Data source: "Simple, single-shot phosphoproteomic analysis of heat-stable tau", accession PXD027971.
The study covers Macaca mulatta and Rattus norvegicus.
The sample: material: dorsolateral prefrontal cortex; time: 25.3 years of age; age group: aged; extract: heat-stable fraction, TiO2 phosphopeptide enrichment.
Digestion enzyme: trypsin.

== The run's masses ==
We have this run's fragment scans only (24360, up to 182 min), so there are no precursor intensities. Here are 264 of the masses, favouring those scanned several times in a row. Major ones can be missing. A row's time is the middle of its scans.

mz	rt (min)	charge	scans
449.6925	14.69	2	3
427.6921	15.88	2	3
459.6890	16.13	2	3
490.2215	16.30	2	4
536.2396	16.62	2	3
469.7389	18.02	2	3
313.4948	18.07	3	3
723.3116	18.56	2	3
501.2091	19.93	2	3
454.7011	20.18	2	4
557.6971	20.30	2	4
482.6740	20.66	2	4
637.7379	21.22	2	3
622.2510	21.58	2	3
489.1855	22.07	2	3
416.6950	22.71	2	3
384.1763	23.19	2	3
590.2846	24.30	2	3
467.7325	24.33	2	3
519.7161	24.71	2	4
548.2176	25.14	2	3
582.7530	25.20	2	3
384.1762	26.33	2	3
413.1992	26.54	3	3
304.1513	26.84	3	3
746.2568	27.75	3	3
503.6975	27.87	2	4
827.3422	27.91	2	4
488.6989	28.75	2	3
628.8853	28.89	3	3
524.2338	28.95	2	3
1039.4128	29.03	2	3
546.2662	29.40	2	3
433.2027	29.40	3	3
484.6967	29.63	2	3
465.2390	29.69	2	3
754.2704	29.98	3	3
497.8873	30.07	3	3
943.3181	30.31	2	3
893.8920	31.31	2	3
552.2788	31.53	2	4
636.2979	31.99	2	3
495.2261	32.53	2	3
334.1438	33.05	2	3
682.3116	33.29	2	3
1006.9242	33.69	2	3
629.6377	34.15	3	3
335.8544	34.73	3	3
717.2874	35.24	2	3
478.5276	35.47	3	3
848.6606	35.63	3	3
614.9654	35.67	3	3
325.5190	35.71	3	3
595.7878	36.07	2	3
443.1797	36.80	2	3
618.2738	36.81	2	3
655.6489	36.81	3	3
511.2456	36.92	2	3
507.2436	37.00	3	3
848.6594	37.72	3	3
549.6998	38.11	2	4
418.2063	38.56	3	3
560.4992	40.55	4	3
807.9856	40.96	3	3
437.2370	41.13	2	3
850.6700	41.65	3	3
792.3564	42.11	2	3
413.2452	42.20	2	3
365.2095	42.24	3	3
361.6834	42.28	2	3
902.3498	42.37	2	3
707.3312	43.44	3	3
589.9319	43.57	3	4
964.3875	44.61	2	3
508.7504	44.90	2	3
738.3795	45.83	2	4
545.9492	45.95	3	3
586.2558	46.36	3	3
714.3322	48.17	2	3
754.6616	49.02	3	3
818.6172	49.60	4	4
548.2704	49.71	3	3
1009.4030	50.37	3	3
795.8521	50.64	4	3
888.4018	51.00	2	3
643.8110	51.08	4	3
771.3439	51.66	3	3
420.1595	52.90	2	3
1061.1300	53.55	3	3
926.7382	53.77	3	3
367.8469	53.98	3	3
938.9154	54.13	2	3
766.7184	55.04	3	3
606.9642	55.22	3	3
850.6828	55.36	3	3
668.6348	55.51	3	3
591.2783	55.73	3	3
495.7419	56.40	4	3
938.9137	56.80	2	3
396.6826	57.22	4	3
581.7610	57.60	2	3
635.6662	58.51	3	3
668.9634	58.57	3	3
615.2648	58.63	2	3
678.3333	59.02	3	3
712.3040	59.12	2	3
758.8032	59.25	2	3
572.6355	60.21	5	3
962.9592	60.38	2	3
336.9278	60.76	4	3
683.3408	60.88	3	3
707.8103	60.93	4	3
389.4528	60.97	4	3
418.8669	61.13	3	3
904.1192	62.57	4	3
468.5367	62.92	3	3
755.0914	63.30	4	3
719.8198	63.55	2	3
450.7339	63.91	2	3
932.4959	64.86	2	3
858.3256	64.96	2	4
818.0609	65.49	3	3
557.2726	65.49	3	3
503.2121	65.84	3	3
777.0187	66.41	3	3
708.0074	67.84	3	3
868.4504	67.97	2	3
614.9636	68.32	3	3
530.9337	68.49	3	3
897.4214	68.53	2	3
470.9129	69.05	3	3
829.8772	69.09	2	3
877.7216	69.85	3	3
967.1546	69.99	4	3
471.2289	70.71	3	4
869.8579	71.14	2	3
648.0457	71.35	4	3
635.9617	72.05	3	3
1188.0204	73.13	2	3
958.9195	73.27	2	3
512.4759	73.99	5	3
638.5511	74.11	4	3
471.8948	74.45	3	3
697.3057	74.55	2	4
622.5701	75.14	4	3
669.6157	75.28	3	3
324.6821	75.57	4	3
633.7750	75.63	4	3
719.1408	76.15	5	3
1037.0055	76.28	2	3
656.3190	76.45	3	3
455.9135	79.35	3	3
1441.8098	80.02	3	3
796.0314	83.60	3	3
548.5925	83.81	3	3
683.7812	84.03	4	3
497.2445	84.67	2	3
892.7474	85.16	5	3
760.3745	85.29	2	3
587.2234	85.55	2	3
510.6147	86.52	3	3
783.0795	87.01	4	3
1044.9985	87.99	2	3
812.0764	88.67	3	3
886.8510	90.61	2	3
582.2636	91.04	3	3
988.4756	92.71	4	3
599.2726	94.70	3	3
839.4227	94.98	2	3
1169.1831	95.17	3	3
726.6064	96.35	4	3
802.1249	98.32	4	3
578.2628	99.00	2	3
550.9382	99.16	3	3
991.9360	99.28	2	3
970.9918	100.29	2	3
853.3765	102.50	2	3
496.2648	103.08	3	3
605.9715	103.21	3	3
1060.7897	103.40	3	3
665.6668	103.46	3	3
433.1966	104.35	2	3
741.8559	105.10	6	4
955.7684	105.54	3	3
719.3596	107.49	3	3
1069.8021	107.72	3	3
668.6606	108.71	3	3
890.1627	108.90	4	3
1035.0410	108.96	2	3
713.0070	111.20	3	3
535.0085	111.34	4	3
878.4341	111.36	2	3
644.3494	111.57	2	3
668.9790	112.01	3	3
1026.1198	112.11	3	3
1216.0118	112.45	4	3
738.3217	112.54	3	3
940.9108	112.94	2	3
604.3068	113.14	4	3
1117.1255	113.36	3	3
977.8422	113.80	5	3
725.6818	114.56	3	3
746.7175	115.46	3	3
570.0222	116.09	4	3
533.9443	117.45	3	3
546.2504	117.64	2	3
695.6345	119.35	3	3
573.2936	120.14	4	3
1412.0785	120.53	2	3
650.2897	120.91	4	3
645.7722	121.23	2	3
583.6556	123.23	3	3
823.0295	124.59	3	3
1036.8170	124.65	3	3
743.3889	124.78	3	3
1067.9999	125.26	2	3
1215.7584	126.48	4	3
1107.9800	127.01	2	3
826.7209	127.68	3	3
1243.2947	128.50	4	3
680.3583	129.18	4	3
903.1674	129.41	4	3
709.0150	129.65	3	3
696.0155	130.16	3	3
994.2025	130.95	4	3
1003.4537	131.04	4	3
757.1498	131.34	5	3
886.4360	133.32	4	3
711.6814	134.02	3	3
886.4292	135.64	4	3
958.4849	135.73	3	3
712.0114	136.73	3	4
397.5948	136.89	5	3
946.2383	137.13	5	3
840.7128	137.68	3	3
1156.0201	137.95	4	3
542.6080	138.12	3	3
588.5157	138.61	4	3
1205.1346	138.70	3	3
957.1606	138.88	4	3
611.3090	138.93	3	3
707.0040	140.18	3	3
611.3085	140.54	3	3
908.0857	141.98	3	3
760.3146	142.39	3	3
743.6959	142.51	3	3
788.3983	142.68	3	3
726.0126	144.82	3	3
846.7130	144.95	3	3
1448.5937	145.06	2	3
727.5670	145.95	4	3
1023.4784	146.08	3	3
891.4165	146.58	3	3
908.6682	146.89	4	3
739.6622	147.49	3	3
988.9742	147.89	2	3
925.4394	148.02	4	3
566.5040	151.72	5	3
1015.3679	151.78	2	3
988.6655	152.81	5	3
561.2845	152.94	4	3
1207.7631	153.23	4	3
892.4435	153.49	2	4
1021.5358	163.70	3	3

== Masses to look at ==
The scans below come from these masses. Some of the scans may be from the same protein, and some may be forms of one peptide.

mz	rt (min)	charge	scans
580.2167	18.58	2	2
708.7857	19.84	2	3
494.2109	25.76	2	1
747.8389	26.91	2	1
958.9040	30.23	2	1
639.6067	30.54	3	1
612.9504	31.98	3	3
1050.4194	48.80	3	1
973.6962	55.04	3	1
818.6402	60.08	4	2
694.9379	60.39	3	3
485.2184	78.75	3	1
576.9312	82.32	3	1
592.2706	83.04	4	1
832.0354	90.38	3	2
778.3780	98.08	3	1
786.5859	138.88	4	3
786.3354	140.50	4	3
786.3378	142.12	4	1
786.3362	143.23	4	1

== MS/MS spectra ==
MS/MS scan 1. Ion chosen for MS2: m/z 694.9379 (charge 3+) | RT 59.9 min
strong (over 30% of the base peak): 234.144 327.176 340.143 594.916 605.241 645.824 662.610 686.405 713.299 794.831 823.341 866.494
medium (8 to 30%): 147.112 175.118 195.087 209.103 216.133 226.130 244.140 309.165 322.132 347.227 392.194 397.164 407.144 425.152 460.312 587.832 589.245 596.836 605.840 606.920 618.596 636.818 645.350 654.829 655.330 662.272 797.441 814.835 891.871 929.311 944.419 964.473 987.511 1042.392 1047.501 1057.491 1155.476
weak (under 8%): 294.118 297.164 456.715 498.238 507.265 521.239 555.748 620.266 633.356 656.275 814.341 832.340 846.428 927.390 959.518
Peak assignments: y1 = 175.118; b3-H2O = 322.132; b3 = 340.143; y6++ = 392.194; b4 = 397.164; y7++ = 456.715; y4 = 498.238; y8++ = 521.239; y9-H3PO4++ = 555.748; y10-H3PO4++ = 620.266; precursor-H3PO4+++ = 662.272; precursor-H3PO4+++ isotope = 662.610; y12-H3PO4++ = 713.299; y13-H3PO4++ = 794.831; y14-H3PO4++ = 823.341; y15-H3PO4++ = 891.871; y16-H3PO4++ = 927.390
Suggested sequence: MAHGYGEES[Phospho]EEERGHER
Estimated probability: 99%

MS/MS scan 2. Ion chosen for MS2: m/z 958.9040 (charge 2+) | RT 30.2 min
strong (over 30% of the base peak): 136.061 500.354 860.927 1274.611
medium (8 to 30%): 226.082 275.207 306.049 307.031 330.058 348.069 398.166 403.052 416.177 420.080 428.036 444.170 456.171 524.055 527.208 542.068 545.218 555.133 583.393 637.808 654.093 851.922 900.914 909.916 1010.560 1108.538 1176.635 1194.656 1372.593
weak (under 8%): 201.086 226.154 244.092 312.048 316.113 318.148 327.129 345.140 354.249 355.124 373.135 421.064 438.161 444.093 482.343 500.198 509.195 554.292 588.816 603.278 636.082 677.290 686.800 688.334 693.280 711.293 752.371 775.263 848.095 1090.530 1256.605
Peak assignments: b2 = 201.086; internal-DGA = 244.092; y2 = 275.207; b3 = 316.113; a4 = 345.140; internal-PKK = 354.249; b4-H2O = 355.124; b4 = 373.135; a5 = 416.177; b5 = 444.170; y4-H2O = 482.343; y4 = 500.354; b6-H2O = 527.208; b6 = 545.218; y5-H3PO4 = 583.393; y11-H3PO4++ = 637.808; y11++ = 686.800; y12-H3PO4++ = 688.334; b8-H3PO4 = 711.293; precursor-H3PO4++ = 909.916; y9-H3PO4 = 1010.560; y9-H2O = 1090.530; y9 = 1108.538; y11-H3PO4 = 1274.611; y11 = 1372.593
Suggested sequence: AEDGATPS[Phospho]PSNET[Phospho]PKKK
Estimated probability: 95%

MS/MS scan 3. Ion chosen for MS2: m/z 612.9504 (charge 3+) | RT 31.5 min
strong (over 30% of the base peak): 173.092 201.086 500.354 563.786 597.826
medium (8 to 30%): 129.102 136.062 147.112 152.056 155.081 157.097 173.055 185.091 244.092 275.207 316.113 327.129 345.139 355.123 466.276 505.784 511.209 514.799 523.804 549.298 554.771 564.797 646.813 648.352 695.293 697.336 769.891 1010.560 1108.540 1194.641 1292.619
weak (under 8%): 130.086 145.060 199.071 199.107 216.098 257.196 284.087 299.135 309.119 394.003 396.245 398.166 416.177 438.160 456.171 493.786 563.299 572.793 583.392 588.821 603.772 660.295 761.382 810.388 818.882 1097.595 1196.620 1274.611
Compared with scan 2, the neutral mass is about 79.96 Da lighter. The peaks in common include scan 2's b2, b3, y2, y4 and y9. Moved by the same mass, divided by the ion's charge: scan 2's y11 to 1292.619, y11++ to 646.813.
Peak assignments: y1-H2O = 129.102; y1-NH3 = 130.086; internal-DG-CO = 145.060; y1 = 147.112; internal-PS-CO = 157.097; internal-DG = 173.055; a2 = 173.092; internal-PS = 185.091; internal-TP = 199.107; b2 = 201.086; internal-NE-CO = 216.098; internal-NE = 244.092; y2-H2O = 257.196; y2 = 275.207; internal-PSN = 299.135; b3 = 316.113; internal-DGAT = 345.139; b4-H2O = 355.123; y4 = 500.354; y9-H3PO4++ = 505.784; y10-H3PO4++ = 549.298; y9++ = 554.771; y5-H3PO4 = 583.392; y11-H3PO4++ = 597.826; y11++ = 646.813; y12-H3PO4++ = 648.352; y12++ = 697.336; y15-H3PO4++ = 769.891; y15++ = 818.882; y9-H3PO4 = 1010.560; y10-H3PO4 = 1097.595; y9 = 1108.540; y11-H3PO4 = 1194.641; y11-H2O = 1274.611; y11 = 1292.619
Suggested sequence: AEDGATPSPSNET[Phospho]PKKK
Estimated probability: 95%

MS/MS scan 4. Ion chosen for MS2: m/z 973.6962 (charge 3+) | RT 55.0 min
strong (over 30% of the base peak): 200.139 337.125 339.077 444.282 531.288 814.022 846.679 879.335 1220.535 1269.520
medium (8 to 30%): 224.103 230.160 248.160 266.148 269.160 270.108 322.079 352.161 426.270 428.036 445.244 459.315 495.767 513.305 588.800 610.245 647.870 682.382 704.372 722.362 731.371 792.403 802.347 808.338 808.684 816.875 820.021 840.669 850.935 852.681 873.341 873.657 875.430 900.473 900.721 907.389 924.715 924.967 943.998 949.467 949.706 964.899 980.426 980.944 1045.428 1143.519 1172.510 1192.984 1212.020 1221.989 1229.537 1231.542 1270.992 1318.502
Peak assignments: y3++ = 230.160; y7++ = 445.244; y3 = 459.315; y8++ = 495.767; y9++ = 531.288; y10++ = 588.800; y14-H3PO4++ = 816.875; y16-H3PO4++ = 964.899; y22-H3PO4++ = 1318.502
Suggested sequence: GQPGS[Phospho]QEES[Phospho]EES[Phospho]EEDATSEVDKRR
Estimated probability: 80%

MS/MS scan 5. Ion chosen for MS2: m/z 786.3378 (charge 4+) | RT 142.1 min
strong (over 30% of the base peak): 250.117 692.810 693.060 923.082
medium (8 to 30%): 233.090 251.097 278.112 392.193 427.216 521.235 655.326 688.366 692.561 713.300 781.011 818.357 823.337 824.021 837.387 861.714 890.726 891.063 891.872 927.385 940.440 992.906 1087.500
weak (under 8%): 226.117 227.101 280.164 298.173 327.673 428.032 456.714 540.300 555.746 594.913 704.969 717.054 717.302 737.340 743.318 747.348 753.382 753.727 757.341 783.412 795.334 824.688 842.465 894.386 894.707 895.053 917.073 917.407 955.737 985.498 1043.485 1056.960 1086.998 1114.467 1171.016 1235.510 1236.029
Compared with scan 1, the neutral mass is about 1059.53 Da heavier. The peaks in common include that scan's y6++, y7++ and y8++.
Peak assignments: a2 = 250.117; b2 = 278.112; internal-PSL-H2O = 280.164; internal-PSL = 298.173; y5++ = 327.673; y6++ = 392.193; internal-PSLE = 427.216; y7++ = 456.714; y8++ = 521.235; internal-PSLEL = 540.300; y9-H3PO4++ = 555.746; internal-PSLELD = 655.326; y12-H3PO4++ = 713.300; y24++++ = 717.054; y24++++ isotope = 717.302; y14-H3PO4++ = 823.337; y15-H3PO4++ = 891.872; y16-H3PO4++ = 927.385; y24+++ = 955.737; y17-H3PO4++ = 992.906; y18-H3PO4++ = 1056.960; y19-H3PO4++ = 1114.467; y20-H3PO4++ = 1171.016
Suggested sequence: NYPSLELDKMAHGYGEES[Phospho]EEERGHER
Estimated probability: 99%

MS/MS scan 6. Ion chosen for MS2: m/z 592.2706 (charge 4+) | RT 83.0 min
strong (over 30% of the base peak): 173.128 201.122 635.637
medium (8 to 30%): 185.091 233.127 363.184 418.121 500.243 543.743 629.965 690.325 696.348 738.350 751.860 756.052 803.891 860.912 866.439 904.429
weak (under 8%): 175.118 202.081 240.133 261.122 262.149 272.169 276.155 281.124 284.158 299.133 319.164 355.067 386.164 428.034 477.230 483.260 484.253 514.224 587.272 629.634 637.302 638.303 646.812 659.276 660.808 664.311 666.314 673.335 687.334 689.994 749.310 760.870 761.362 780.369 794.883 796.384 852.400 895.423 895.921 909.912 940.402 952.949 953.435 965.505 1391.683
Peak assignments: a2 = 173.128; internal-PS = 185.091; b2 = 201.122; internal-SN = 202.081; internal-YP-CO = 233.127; internal-YP = 261.122; y2 = 276.155; internal-PSN-H2O = 281.124; internal-PSN = 299.133; y3 = 363.184; internal-PSNS = 386.164; y8++ = 483.260; y4 = 500.243; internal-PSNSQ = 514.224; y5 = 637.302; y11-H3PO4++ = 646.812; y12-H3PO4++ = 696.348; y6 = 738.350; y14-H3PO4++ = 803.891; y15-H3PO4++ = 860.912; y7 = 866.439; y16-H3PO4++ = 904.429; y15++ = 909.912; y17-H3PO4++ = 952.949; y8 = 965.505; y12-H3PO4 = 1391.683
Suggested sequence: SLYPSNSQVS[Phospho]EEVKTHHSEK
Estimated probability: 99%

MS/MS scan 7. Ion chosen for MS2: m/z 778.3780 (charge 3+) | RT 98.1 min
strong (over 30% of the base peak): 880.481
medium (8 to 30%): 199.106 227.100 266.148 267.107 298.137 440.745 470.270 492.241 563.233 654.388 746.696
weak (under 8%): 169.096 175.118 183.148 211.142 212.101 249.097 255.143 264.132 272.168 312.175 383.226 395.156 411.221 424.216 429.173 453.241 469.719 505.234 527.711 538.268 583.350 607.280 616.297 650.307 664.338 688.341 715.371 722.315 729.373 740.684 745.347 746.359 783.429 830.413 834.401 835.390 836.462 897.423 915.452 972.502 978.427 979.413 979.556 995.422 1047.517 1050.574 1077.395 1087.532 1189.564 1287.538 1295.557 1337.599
Peak assignments: internal-PA = 169.096; y1 = 175.118; internal-IP-CO = 183.148; internal-PT = 199.106; internal-IP = 211.142; internal-PN = 212.101; internal-PE = 227.100; y2-NH3 = 255.143; internal-PPA = 266.148; y2 = 272.168; internal-APE = 298.137; internal-AIPT = 383.226; internal-PEAI = 411.221; b5 = 424.216; y8++ = 440.745; y4-NH3 = 453.241; y4 = 470.270; internal-PPAPE = 492.241; y5 = 583.350; b7 = 650.307; y6 = 654.388; y7 = 783.429; b9 = 834.401; y8 = 880.481; y9 = 979.556; y10 = 1050.574
Suggested sequence: ASPPAPEPSS[Phospho]PNAAVPEAIPTPR
Estimated probability: 85%
Competing matches: ASPPAPEPS[Phospho]SPNAAVPEAIPTPR - 10%
The doubt is over which residue is modified.

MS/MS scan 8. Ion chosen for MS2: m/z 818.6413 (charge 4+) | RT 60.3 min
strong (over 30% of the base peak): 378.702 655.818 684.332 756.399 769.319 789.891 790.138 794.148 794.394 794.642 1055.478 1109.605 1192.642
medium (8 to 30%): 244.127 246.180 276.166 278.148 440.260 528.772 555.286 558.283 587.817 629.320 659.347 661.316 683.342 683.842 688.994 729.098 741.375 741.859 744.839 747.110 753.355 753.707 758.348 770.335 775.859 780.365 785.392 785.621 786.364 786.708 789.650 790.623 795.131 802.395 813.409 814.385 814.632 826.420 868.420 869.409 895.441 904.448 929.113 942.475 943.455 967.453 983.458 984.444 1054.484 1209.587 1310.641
Peak assignments: b3 = 244.127; y2 = 246.180; y5++ = 278.148; y4 = 440.260; b11++ = 528.772; y5 = 555.286; b6 = 558.283; b7 = 629.320; b14-H2O++ = 661.316; b8-NH3 = 683.342; y13++ = 683.842; y6 = 684.332; b16++ = 741.375; precursor-H3PO4++++ = 794.148; y7-H2O = 794.394; precursor-NH3++++ = 814.385; precursor-NH3++++ isotope = 814.632; b18++ = 826.420; y8 = 869.409; b20-H3PO4++ = 904.448; y29+++ = 967.453; y9 = 983.458; y10 = 1054.484
Suggested sequence: TAAKGEAAAERPGEAAVAS[Phospho]SPSKANGQEN[Deamidated]GHVK
Estimated probability: 85%

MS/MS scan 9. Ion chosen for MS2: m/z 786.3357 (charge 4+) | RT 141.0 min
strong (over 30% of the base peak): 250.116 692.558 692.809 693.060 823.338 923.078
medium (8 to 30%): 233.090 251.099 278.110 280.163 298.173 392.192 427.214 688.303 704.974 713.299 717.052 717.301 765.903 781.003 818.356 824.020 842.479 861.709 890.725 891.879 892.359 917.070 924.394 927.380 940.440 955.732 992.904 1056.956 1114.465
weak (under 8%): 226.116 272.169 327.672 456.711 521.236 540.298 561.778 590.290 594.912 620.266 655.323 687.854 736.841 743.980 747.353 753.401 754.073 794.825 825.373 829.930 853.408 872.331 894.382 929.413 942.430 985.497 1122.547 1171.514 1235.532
The same precursor as scan 5. The peaks in common include scan 5's b2, y5++, y6++, y7++, y8++, y24+++ and y24++++.
Peak assignments: a2 = 250.116; b2 = 278.110; internal-PSL-H2O = 280.163; internal-PSL = 298.173; y5++ = 327.672; y6++ = 392.192; internal-PSLE = 427.214; y7++ = 456.711; y8++ = 521.236; internal-PSLEL = 540.298; y10-H3PO4++ = 620.266; internal-PSLELD = 655.323; y12-H3PO4++ = 713.299; y24++++ = 717.052; y24++++ isotope = 717.301; y13-H3PO4++ = 794.825; y14-H3PO4++ = 823.338; y14++ = 872.331; y15-H3PO4++ = 891.879; y22+++ = 894.382; y16-H3PO4++ = 927.380; y24+++ = 955.732; y17-H3PO4++ = 992.904; y18-H3PO4++ = 1056.956; y19-H3PO4++ = 1114.465; y21-H3PO4++ = 1235.532
Suggested sequence: NYPSLELDKMAHGYGEES[Phospho]EEERGHER
Estimated probability: 99%

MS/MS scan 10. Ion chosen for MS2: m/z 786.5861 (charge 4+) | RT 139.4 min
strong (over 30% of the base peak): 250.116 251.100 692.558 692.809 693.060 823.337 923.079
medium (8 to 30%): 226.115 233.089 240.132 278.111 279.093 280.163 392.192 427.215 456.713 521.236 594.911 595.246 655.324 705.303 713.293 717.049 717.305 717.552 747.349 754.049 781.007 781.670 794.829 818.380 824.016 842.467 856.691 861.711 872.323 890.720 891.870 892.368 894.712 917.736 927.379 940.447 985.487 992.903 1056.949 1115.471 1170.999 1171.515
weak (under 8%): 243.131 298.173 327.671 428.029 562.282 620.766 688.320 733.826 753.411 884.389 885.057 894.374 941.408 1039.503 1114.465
Peak assignments: a2 = 250.116; b2 = 278.111; internal-PSL-H2O = 280.163; internal-PSL = 298.173; y5++ = 327.671; y6++ = 392.192; internal-PSLE = 427.215; y7++ = 456.713; y8++ = 521.236; internal-PSLELD = 655.324; y12-H3PO4++ = 713.293; y24++++ = 717.049; y24++++ isotope = 717.305; y24++++ 2nd isotope = 717.552; y13-H3PO4++ = 794.829; y14-H3PO4++ = 823.337; y14++ = 872.323; y15-H3PO4++ = 891.870; y15-H3PO4++ isotope = 892.368; y22+++ = 894.374; y22+++ isotope = 894.712; y16-H3PO4++ = 927.379; y17-H3PO4++ = 992.903; y18-H3PO4++ = 1056.949; y19-H3PO4++ = 1114.465; y20-H3PO4++ = 1170.999
Suggested sequence: NYPSLELDKMAHGYGEES[Phospho]EEERGHER at M+1
Estimated probability: 95%

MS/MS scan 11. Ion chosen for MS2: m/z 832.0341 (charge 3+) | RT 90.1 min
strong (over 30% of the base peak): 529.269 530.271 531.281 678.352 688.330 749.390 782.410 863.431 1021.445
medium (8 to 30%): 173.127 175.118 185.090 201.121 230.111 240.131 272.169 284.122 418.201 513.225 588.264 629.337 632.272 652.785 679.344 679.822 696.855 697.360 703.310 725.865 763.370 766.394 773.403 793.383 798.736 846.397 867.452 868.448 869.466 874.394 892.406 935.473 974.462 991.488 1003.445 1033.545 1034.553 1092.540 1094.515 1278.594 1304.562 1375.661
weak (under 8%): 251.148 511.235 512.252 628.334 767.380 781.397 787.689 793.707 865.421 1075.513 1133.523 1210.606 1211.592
Peak assignments: y1 = 175.118; internal-TQ = 230.111; internal-HL = 251.148; internal-EPG = 284.122; y3 = 418.201; b9-H3PO4++ = 511.235; b5-H3PO4 = 513.225; y4 = 531.281; b11-H3PO4++ = 588.264; b12-H3PO4++ = 652.785; y5 = 678.352; y12-NH3++ = 679.822; y12++ = 688.330; b13-H3PO4++ = 703.310; y6 = 749.390; b7-H3PO4 = 763.370; y7-NH3 = 846.397; y7 = 863.431; b8-H3PO4 = 892.406; y8-NH3 = 974.462; y8 = 991.488; b9-H3PO4 = 1021.445; y9-NH3 = 1075.513; y9 = 1092.540; y11 = 1278.594; b12-H3PO4 = 1304.562; y12 = 1375.661
Suggested sequence: GS[Phospho]EEKHLEEPGETQNAFLNER
Estimated probability: 99%

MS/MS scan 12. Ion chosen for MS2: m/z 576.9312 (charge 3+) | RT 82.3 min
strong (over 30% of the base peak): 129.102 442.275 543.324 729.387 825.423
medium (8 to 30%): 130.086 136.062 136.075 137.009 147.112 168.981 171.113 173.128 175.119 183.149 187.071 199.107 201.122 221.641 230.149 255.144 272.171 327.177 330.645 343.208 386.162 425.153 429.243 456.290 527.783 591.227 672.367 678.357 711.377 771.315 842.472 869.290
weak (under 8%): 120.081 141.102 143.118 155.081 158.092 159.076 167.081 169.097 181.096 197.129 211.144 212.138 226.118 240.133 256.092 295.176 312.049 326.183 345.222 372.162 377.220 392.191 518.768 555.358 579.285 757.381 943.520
Peak assignments: internal-AP-CO = 141.102; internal-LG-CO = 143.118; y1-NH3 = 158.092; internal-GE-CO = 159.076; internal-AP = 169.097; internal-LG = 171.113; internal-SL-CO = 173.128; y1 = 175.119; internal-PT-H2O = 181.096; internal-GE = 187.071; internal-PT = 199.107; internal-SL = 201.122; y2-NH3 = 255.144; y2 = 272.171; y3-NH3 = 326.183; b3-H3PO4 = 327.177; y3 = 343.208; b3 = 425.153; y4 = 456.290; y5 = 543.324; b5-H3PO4 = 591.227; y6 = 672.367; y7-H2O = 711.377; y7 = 729.387; y8 = 842.472; b7-H2O = 869.290; y9 = 943.520
Suggested sequence: TRS[Phospho]PS[Phospho]PTLGESLAPR
Estimated probability: 80%
Competing matches: T[Phospho]RSPS[Phospho]PTLGESLAPR - 20%
The doubt is over which residue is modified.

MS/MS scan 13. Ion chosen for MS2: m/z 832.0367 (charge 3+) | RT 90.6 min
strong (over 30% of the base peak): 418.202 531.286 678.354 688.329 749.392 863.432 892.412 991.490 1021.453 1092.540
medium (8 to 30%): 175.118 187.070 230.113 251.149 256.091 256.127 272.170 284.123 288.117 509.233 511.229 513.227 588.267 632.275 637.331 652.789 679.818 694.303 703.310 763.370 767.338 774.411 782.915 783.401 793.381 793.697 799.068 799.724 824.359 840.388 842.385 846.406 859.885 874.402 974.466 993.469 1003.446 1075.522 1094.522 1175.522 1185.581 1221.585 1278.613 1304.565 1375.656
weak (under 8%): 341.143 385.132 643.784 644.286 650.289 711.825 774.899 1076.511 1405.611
The same precursor as scan 11. The peaks in common include that scan's y5, y6, y7, y8, y9, y11, y12 and y12++.
Peak assignments: y1 = 175.118; internal-GE = 187.070; internal-TQ = 230.113; internal-HL = 251.149; b3-H3PO4 = 256.091; internal-EPG = 284.123; internal-GET = 288.117; b4-H3PO4 = 385.132; y3 = 418.202; internal-HLEE = 509.233; b9-H3PO4++ = 511.229; b5-H3PO4 = 513.227; y4 = 531.286; b11-H3PO4++ = 588.267; b6-H3PO4 = 650.289; b12-H3PO4++ = 652.789; y5 = 678.354; y12-NH3++ = 679.818; y12++ = 688.329; b13-H3PO4++ = 703.310; y6 = 749.392; b7-H3PO4 = 763.370; b14-H3PO4++ = 767.338; b15-H3PO4++ = 824.359; y7-NH3 = 846.406; b16-H3PO4++ = 859.885; y7 = 863.432; b8-H3PO4 = 892.412; y8-NH3 = 974.466; y8 = 991.490; b9-H3PO4 = 1021.453; y9-NH3 = 1075.522; y9 = 1092.540; b11-H3PO4 = 1175.522; y10 = 1221.585; y11 = 1278.613; b12-H3PO4 = 1304.565; y12 = 1375.656; b13-H3PO4 = 1405.611
Suggested sequence: GS[Phospho]EEKHLEEPGETQNAFLNER
Estimated probability: 99%

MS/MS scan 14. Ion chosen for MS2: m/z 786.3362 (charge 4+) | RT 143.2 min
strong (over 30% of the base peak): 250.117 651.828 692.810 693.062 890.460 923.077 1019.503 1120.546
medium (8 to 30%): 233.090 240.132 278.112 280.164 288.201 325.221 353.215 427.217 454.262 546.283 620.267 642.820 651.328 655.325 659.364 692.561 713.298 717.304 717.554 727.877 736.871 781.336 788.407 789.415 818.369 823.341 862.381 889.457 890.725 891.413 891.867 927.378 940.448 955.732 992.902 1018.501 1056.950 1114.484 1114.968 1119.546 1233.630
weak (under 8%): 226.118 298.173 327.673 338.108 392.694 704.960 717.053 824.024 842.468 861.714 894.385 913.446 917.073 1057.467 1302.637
Same precursor as scan 9, but 2 min later. Recurring here: that scan's b2, y5++, y22+++ and y24+++.
Peak assignments: a2 = 250.117; b2 = 278.112; y5++ = 327.673; internal-PSLE = 427.217; y10-H3PO4++ = 620.267; internal-PSLELD = 655.325; y12-H3PO4++ = 713.298; y14-H3PO4++ = 823.341; y15-H3PO4++ = 891.867; y22+++ = 894.385; y16-H3PO4++ = 927.378; y24+++ = 955.732; y17-H3PO4++ = 992.902; y18-H3PO4++ = 1056.950; y19-H3PO4++ = 1114.484
Suggested sequence: NYPSLELDKMAHGYGEES[Phospho]EEERGHER
Estimated probability: 90%

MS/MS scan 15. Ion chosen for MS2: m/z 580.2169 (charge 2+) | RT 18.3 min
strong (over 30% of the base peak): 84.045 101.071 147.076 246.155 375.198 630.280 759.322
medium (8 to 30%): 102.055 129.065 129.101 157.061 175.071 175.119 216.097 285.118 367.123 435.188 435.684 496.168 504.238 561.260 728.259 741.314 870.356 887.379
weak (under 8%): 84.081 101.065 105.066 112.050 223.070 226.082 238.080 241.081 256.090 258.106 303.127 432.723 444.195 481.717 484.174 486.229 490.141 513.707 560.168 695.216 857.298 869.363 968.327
Peak assignments: imm. E-H2O = 84.045; imm. Q = 101.071; imm. E = 102.055; a2 = 147.076; b2-H2O = 157.061; b2 = 175.071; y1 = 175.119; internal-SQ = 216.097; y2 = 246.155; internal-QE = 258.106; b3-H2O = 285.118; b3 = 303.127; y3 = 375.198; y8-H3PO4++ = 444.195; y8-H2O++ = 484.174; y4-H2O = 486.229; y4 = 504.238; y5 = 561.260; y6-H3PO4 = 630.280; y6 = 728.259; y7-H3PO4 = 759.322; y7 = 857.298; y8-H3PO4 = 887.379; y8-NH3 = 968.327
Suggested sequence: SSQES[Phospho]GEEAR
Estimated probability: 99%

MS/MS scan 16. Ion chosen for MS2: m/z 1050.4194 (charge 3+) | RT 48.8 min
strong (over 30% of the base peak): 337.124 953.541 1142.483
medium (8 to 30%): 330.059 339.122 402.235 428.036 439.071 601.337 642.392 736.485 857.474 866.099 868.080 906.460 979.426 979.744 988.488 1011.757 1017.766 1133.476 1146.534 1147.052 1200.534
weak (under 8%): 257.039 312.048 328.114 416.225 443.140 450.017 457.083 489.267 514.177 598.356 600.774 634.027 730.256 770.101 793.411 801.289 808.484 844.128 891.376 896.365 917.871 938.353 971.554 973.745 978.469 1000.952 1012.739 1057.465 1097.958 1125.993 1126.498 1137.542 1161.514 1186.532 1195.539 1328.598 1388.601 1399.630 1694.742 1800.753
Peak assignments: b3 = 328.114; y4 = 402.235; b4 = 443.140; b5 = 514.177; y11++ = 600.774; y6 = 601.337; b7 = 730.256; b8 = 801.289; b9 = 938.353; precursor-H3PO4+++ = 1017.766; y21-H3PO4++ = 1057.465; y22-H3PO4++ = 1125.993; y22-H3PO4++ isotope = 1126.498; y23-H3PO4++ = 1161.514; y11 = 1200.534; y13 = 1328.598; y14 = 1399.630
Suggested sequence: DPDDASEAHGS[Phospho]SSREEAGAPEEEDAQGPTK
Estimated probability: 35%
Competing matches: DPDDASEAHGSSS[Phospho]REEAGAPEEEDAQGPTK - 30%; DPDDASEAHGSS[Phospho]SREEAGAPEEEDAQGPTK - 30%
The doubt is over which residue is modified.

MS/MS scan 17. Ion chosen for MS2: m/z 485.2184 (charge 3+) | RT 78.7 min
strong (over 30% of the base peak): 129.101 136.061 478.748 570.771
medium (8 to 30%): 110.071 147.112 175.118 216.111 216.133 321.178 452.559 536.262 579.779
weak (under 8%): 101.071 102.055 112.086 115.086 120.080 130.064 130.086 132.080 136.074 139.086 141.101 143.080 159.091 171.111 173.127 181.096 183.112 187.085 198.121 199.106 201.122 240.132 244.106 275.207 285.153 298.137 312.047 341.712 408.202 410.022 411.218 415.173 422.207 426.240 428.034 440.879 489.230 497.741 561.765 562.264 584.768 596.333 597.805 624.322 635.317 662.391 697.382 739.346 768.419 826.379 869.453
Peak assignments: imm. R-NH3 = 112.086; imm. F = 120.080; imm. Y = 136.074; b3-H3PO4++ = 143.080; internal-LS-CO = 173.127; y1 = 175.118; internal-LS-H2O = 183.112; b2-H2O = 198.121; b2-NH3 = 199.106; internal-LS = 201.122; b2 = 216.133; b3-H3PO4 = 285.153; y4++ = 321.178; y6++ = 422.207; precursor-H3PO4+++ = 452.559; y7++ = 478.748; y8++ = 536.262; y9-H3PO4++ = 570.771; y4-NH3 = 624.322; y5-NH3 = 739.346; y6-NH3 = 826.379
Suggested sequence: SKS[Phospho]DLSDRYFR
Estimated probability: 80%
Competing matches: S[Phospho]KSDLSDRYFR - 5%
The doubt is over which residue is modified.

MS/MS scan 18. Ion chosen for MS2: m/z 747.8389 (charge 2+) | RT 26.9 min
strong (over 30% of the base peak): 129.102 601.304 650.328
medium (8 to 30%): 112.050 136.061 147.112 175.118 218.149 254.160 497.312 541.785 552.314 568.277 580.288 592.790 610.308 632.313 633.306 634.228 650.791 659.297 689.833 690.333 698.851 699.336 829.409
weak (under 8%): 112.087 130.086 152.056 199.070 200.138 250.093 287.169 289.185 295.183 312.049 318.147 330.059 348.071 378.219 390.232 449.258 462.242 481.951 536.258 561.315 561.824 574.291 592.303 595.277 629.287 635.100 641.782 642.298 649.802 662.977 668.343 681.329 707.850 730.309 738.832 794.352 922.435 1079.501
Peak assignments: imm. R-NH3 = 112.087; y1-H2O = 129.102; y1-NH3 = 130.086; y1 = 147.112; y2-H2O = 200.138; y2 = 218.149; b2 = 254.160; y3 = 289.185; y4 = 390.232; b6-H3PO4 = 568.277; precursor-H3PO4++ = 698.851; precursor-H2O++ = 738.832; y8 = 829.409
Suggested sequence: RPSASS[Phospho]PNNNTAAK
Estimated probability: 65%
Competing matches: RPSAS[Phospho]SPNNNTAAK - 15%; RPS[Phospho]ASSPNNNTAAK - 5%
The doubt is over which residue is modified.

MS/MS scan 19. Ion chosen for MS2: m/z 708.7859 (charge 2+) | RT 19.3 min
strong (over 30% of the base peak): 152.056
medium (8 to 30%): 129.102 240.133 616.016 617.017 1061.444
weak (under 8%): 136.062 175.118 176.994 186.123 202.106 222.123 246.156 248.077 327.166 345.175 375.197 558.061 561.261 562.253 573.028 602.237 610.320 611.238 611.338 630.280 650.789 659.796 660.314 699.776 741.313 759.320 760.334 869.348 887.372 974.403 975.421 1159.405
Against scan 15, the neutral mass is about 257.14 Da heavier. Recurring here: that scan's y1, y2, y3 and y5.
Peak assignments: y1 = 175.118; b2-H2O = 240.133; y2 = 246.156; b3-H2O = 327.166; b3 = 345.175; y3 = 375.197; y5 = 561.261; y6-H3PO4 = 630.280; precursor-H3PO4++ = 659.796; precursor-H2O++ = 699.776; y7-H3PO4 = 759.320; y10-H3PO4 = 1061.444
Suggested sequence: EKSSQES[Phospho]GEEAR
Estimated probability: 95%

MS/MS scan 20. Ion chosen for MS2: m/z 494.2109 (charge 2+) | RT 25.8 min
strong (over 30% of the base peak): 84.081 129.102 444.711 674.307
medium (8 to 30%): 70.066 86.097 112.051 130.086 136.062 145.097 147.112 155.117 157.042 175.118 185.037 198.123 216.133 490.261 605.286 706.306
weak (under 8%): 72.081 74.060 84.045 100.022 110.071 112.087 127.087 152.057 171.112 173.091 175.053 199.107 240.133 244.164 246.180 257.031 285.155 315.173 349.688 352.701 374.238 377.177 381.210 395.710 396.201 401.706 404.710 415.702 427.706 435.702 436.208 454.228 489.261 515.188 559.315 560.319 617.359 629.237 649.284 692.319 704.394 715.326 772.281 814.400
Peak assignments: imm. K-NH3 = 84.081; imm. L/I = 86.097; imm. R-NH3 = 112.087; y1 = 175.118; b2-H2O = 198.123; b2-NH3 = 199.107; b2 = 216.133; b3-H3PO4 = 285.155; y3 = 377.177; y7-H3PO4++ = 401.706; y4 = 490.261; y5 = 605.286; y6-H3PO4 = 674.307; b7-H3PO4 = 715.326; y6 = 772.281
Suggested sequence: SKS[Phospho]DLSDR
Estimated probability: 99%

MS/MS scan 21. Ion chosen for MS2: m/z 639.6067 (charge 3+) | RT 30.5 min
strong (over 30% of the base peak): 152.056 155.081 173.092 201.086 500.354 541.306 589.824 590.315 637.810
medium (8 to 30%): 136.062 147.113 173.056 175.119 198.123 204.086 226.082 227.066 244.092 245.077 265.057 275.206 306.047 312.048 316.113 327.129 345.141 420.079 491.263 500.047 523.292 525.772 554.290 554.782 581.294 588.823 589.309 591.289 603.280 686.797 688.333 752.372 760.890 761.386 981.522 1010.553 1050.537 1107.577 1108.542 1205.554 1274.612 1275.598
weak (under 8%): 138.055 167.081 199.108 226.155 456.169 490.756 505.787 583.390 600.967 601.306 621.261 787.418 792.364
Same neutral mass as scan 2, at another charge and at about the same time. Shared peaks include scan 2's b2, b3, y2, y4, y9 and y11++.
Peak assignments: y1 = 147.113; a2 = 173.092; b2 = 201.086; internal-DGA = 244.092; y2 = 275.206; b3 = 316.113; internal-DGAT = 345.141; y4 = 500.354; y9-H3PO4++ = 505.787; y5-H3PO4 = 583.390; y11-H3PO4++ = 637.810; y11++ = 686.797; y12-H3PO4++ = 688.333; y9-H3PO4 = 1010.553; y9 = 1108.542; y11-H3PO4 = 1274.612
Suggested sequence: AEDGATPS[Phospho]PSNET[Phospho]PKKK
Estimated probability: 95%

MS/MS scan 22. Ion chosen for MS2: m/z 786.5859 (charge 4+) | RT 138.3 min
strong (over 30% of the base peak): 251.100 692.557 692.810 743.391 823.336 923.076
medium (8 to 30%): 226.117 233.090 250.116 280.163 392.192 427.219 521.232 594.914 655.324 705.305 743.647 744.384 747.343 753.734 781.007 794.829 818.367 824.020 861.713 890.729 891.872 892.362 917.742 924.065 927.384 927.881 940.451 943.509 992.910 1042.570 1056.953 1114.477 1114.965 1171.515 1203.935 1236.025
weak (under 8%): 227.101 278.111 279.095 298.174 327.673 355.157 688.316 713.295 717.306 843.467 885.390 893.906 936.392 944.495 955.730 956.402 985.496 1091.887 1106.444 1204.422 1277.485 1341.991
Peak assignments: a2 = 250.116; b2 = 278.111; y5++ = 327.673; y6++ = 392.192; y8++ = 521.232; y12-H3PO4++ = 713.295; y13-H3PO4++ = 794.829; y14-H3PO4++ = 823.336; y15-H3PO4++ = 891.872; y16-H3PO4++ = 927.384; y16-H3PO4++ isotope = 927.881; y24+++ = 955.730; y17-H3PO4++ = 992.910; y18-H3PO4++ = 1056.953; y19-H3PO4++ = 1114.477
Suggested sequence: NYPSLELDKMAHGYGEES[Phospho]EEERGHER at M+1
Estimated probability: 65%

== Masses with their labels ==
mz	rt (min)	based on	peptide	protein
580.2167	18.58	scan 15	SSQES[Phospho]GEEAR	CHGB
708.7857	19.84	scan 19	EKSSQES[Phospho]GEEAR	CHGB
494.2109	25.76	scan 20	SKS[Phospho]DLSDR	Fam110b
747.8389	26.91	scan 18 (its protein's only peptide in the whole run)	RPSASS[Phospho]PNNNTAAK (site uncertain)	PHF2 (rests on one peptide)
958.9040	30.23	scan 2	AEDGATPS[Phospho]PSNET[Phospho]PKKK	MARCKS
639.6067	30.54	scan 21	AEDGATPS[Phospho]PSNET[Phospho]PKKK	MARCKS
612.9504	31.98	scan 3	AEDGATPSPSNET[Phospho]PKKK	MARCKS
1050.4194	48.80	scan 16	DPDDASEAHGS[Phospho]SSREEAGAPEEEDAQGPTK (site uncertain)	CHGB
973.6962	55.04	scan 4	GQPGS[Phospho]QEES[Phospho]EES[Phospho]EEDATSEVDKRR (uncertain)	CHGB, if the peptide is right
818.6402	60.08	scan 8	TAAKGEAAAERPGEAAVAS[Phospho]SPSKANGQEN[Deamidated]GHVK	MARCKS
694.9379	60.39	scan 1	MAHGYGEES[Phospho]EEERGHER	CHGB
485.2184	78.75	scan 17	SKS[Phospho]DLSDRYFR (site uncertain)	Fam110b
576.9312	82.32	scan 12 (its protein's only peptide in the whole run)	TRS[Phospho]PS[Phospho]PTLGESLAPR (site uncertain)	PHLDB1 (rests on one peptide)
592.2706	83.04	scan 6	SLYPSNSQVS[Phospho]EEVKTHHSEK	CHGB
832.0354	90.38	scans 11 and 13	GS[Phospho]EEKHLEEPGETQNAFLNER	CHGB
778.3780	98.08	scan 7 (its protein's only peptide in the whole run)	ASPPAPEPSS[Phospho]PNAAVPEAIPTPR (site uncertain)	SCAND1 (rests on one peptide)
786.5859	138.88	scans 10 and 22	NYPSLELDKMAHGYGEES[Phospho]EEERGHER at M+1	CHGB
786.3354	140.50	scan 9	NYPSLELDKMAHGYGEES[Phospho]EEERGHER	CHGB
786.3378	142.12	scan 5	NYPSLELDKMAHGYGEES[Phospho]EEERGHER	CHGB
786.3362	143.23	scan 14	NYPSLELDKMAHGYGEES[Phospho]EEERGHER	CHGB

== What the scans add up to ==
- Scans 1, 5, 6, 9, 10, 11, 13, 14, 15, 16 and 19: 7 peptides of Secretogranin-1 (CHGB, A0A5F8A667). These scans cover residues 141-170, 193-212, 235-255, 286-297 and 441-466 of its 730 residues. Scans 4 and 22 may belong here too.
- Scans 2, 3, 8 and 21: 2 peptides of Myristoylated alanine-rich C-kinase substrate (MARCKS, A0A1D5Q102). These scans cover residues 8-40 and 137-153 of its 331 residues.
- Scans 17 and 20: 2 peptides of Protein FAM110B (Fam110b, Q5BJX5, Rattus norvegicus). These scans cover residues 255-265 of its 366 residues.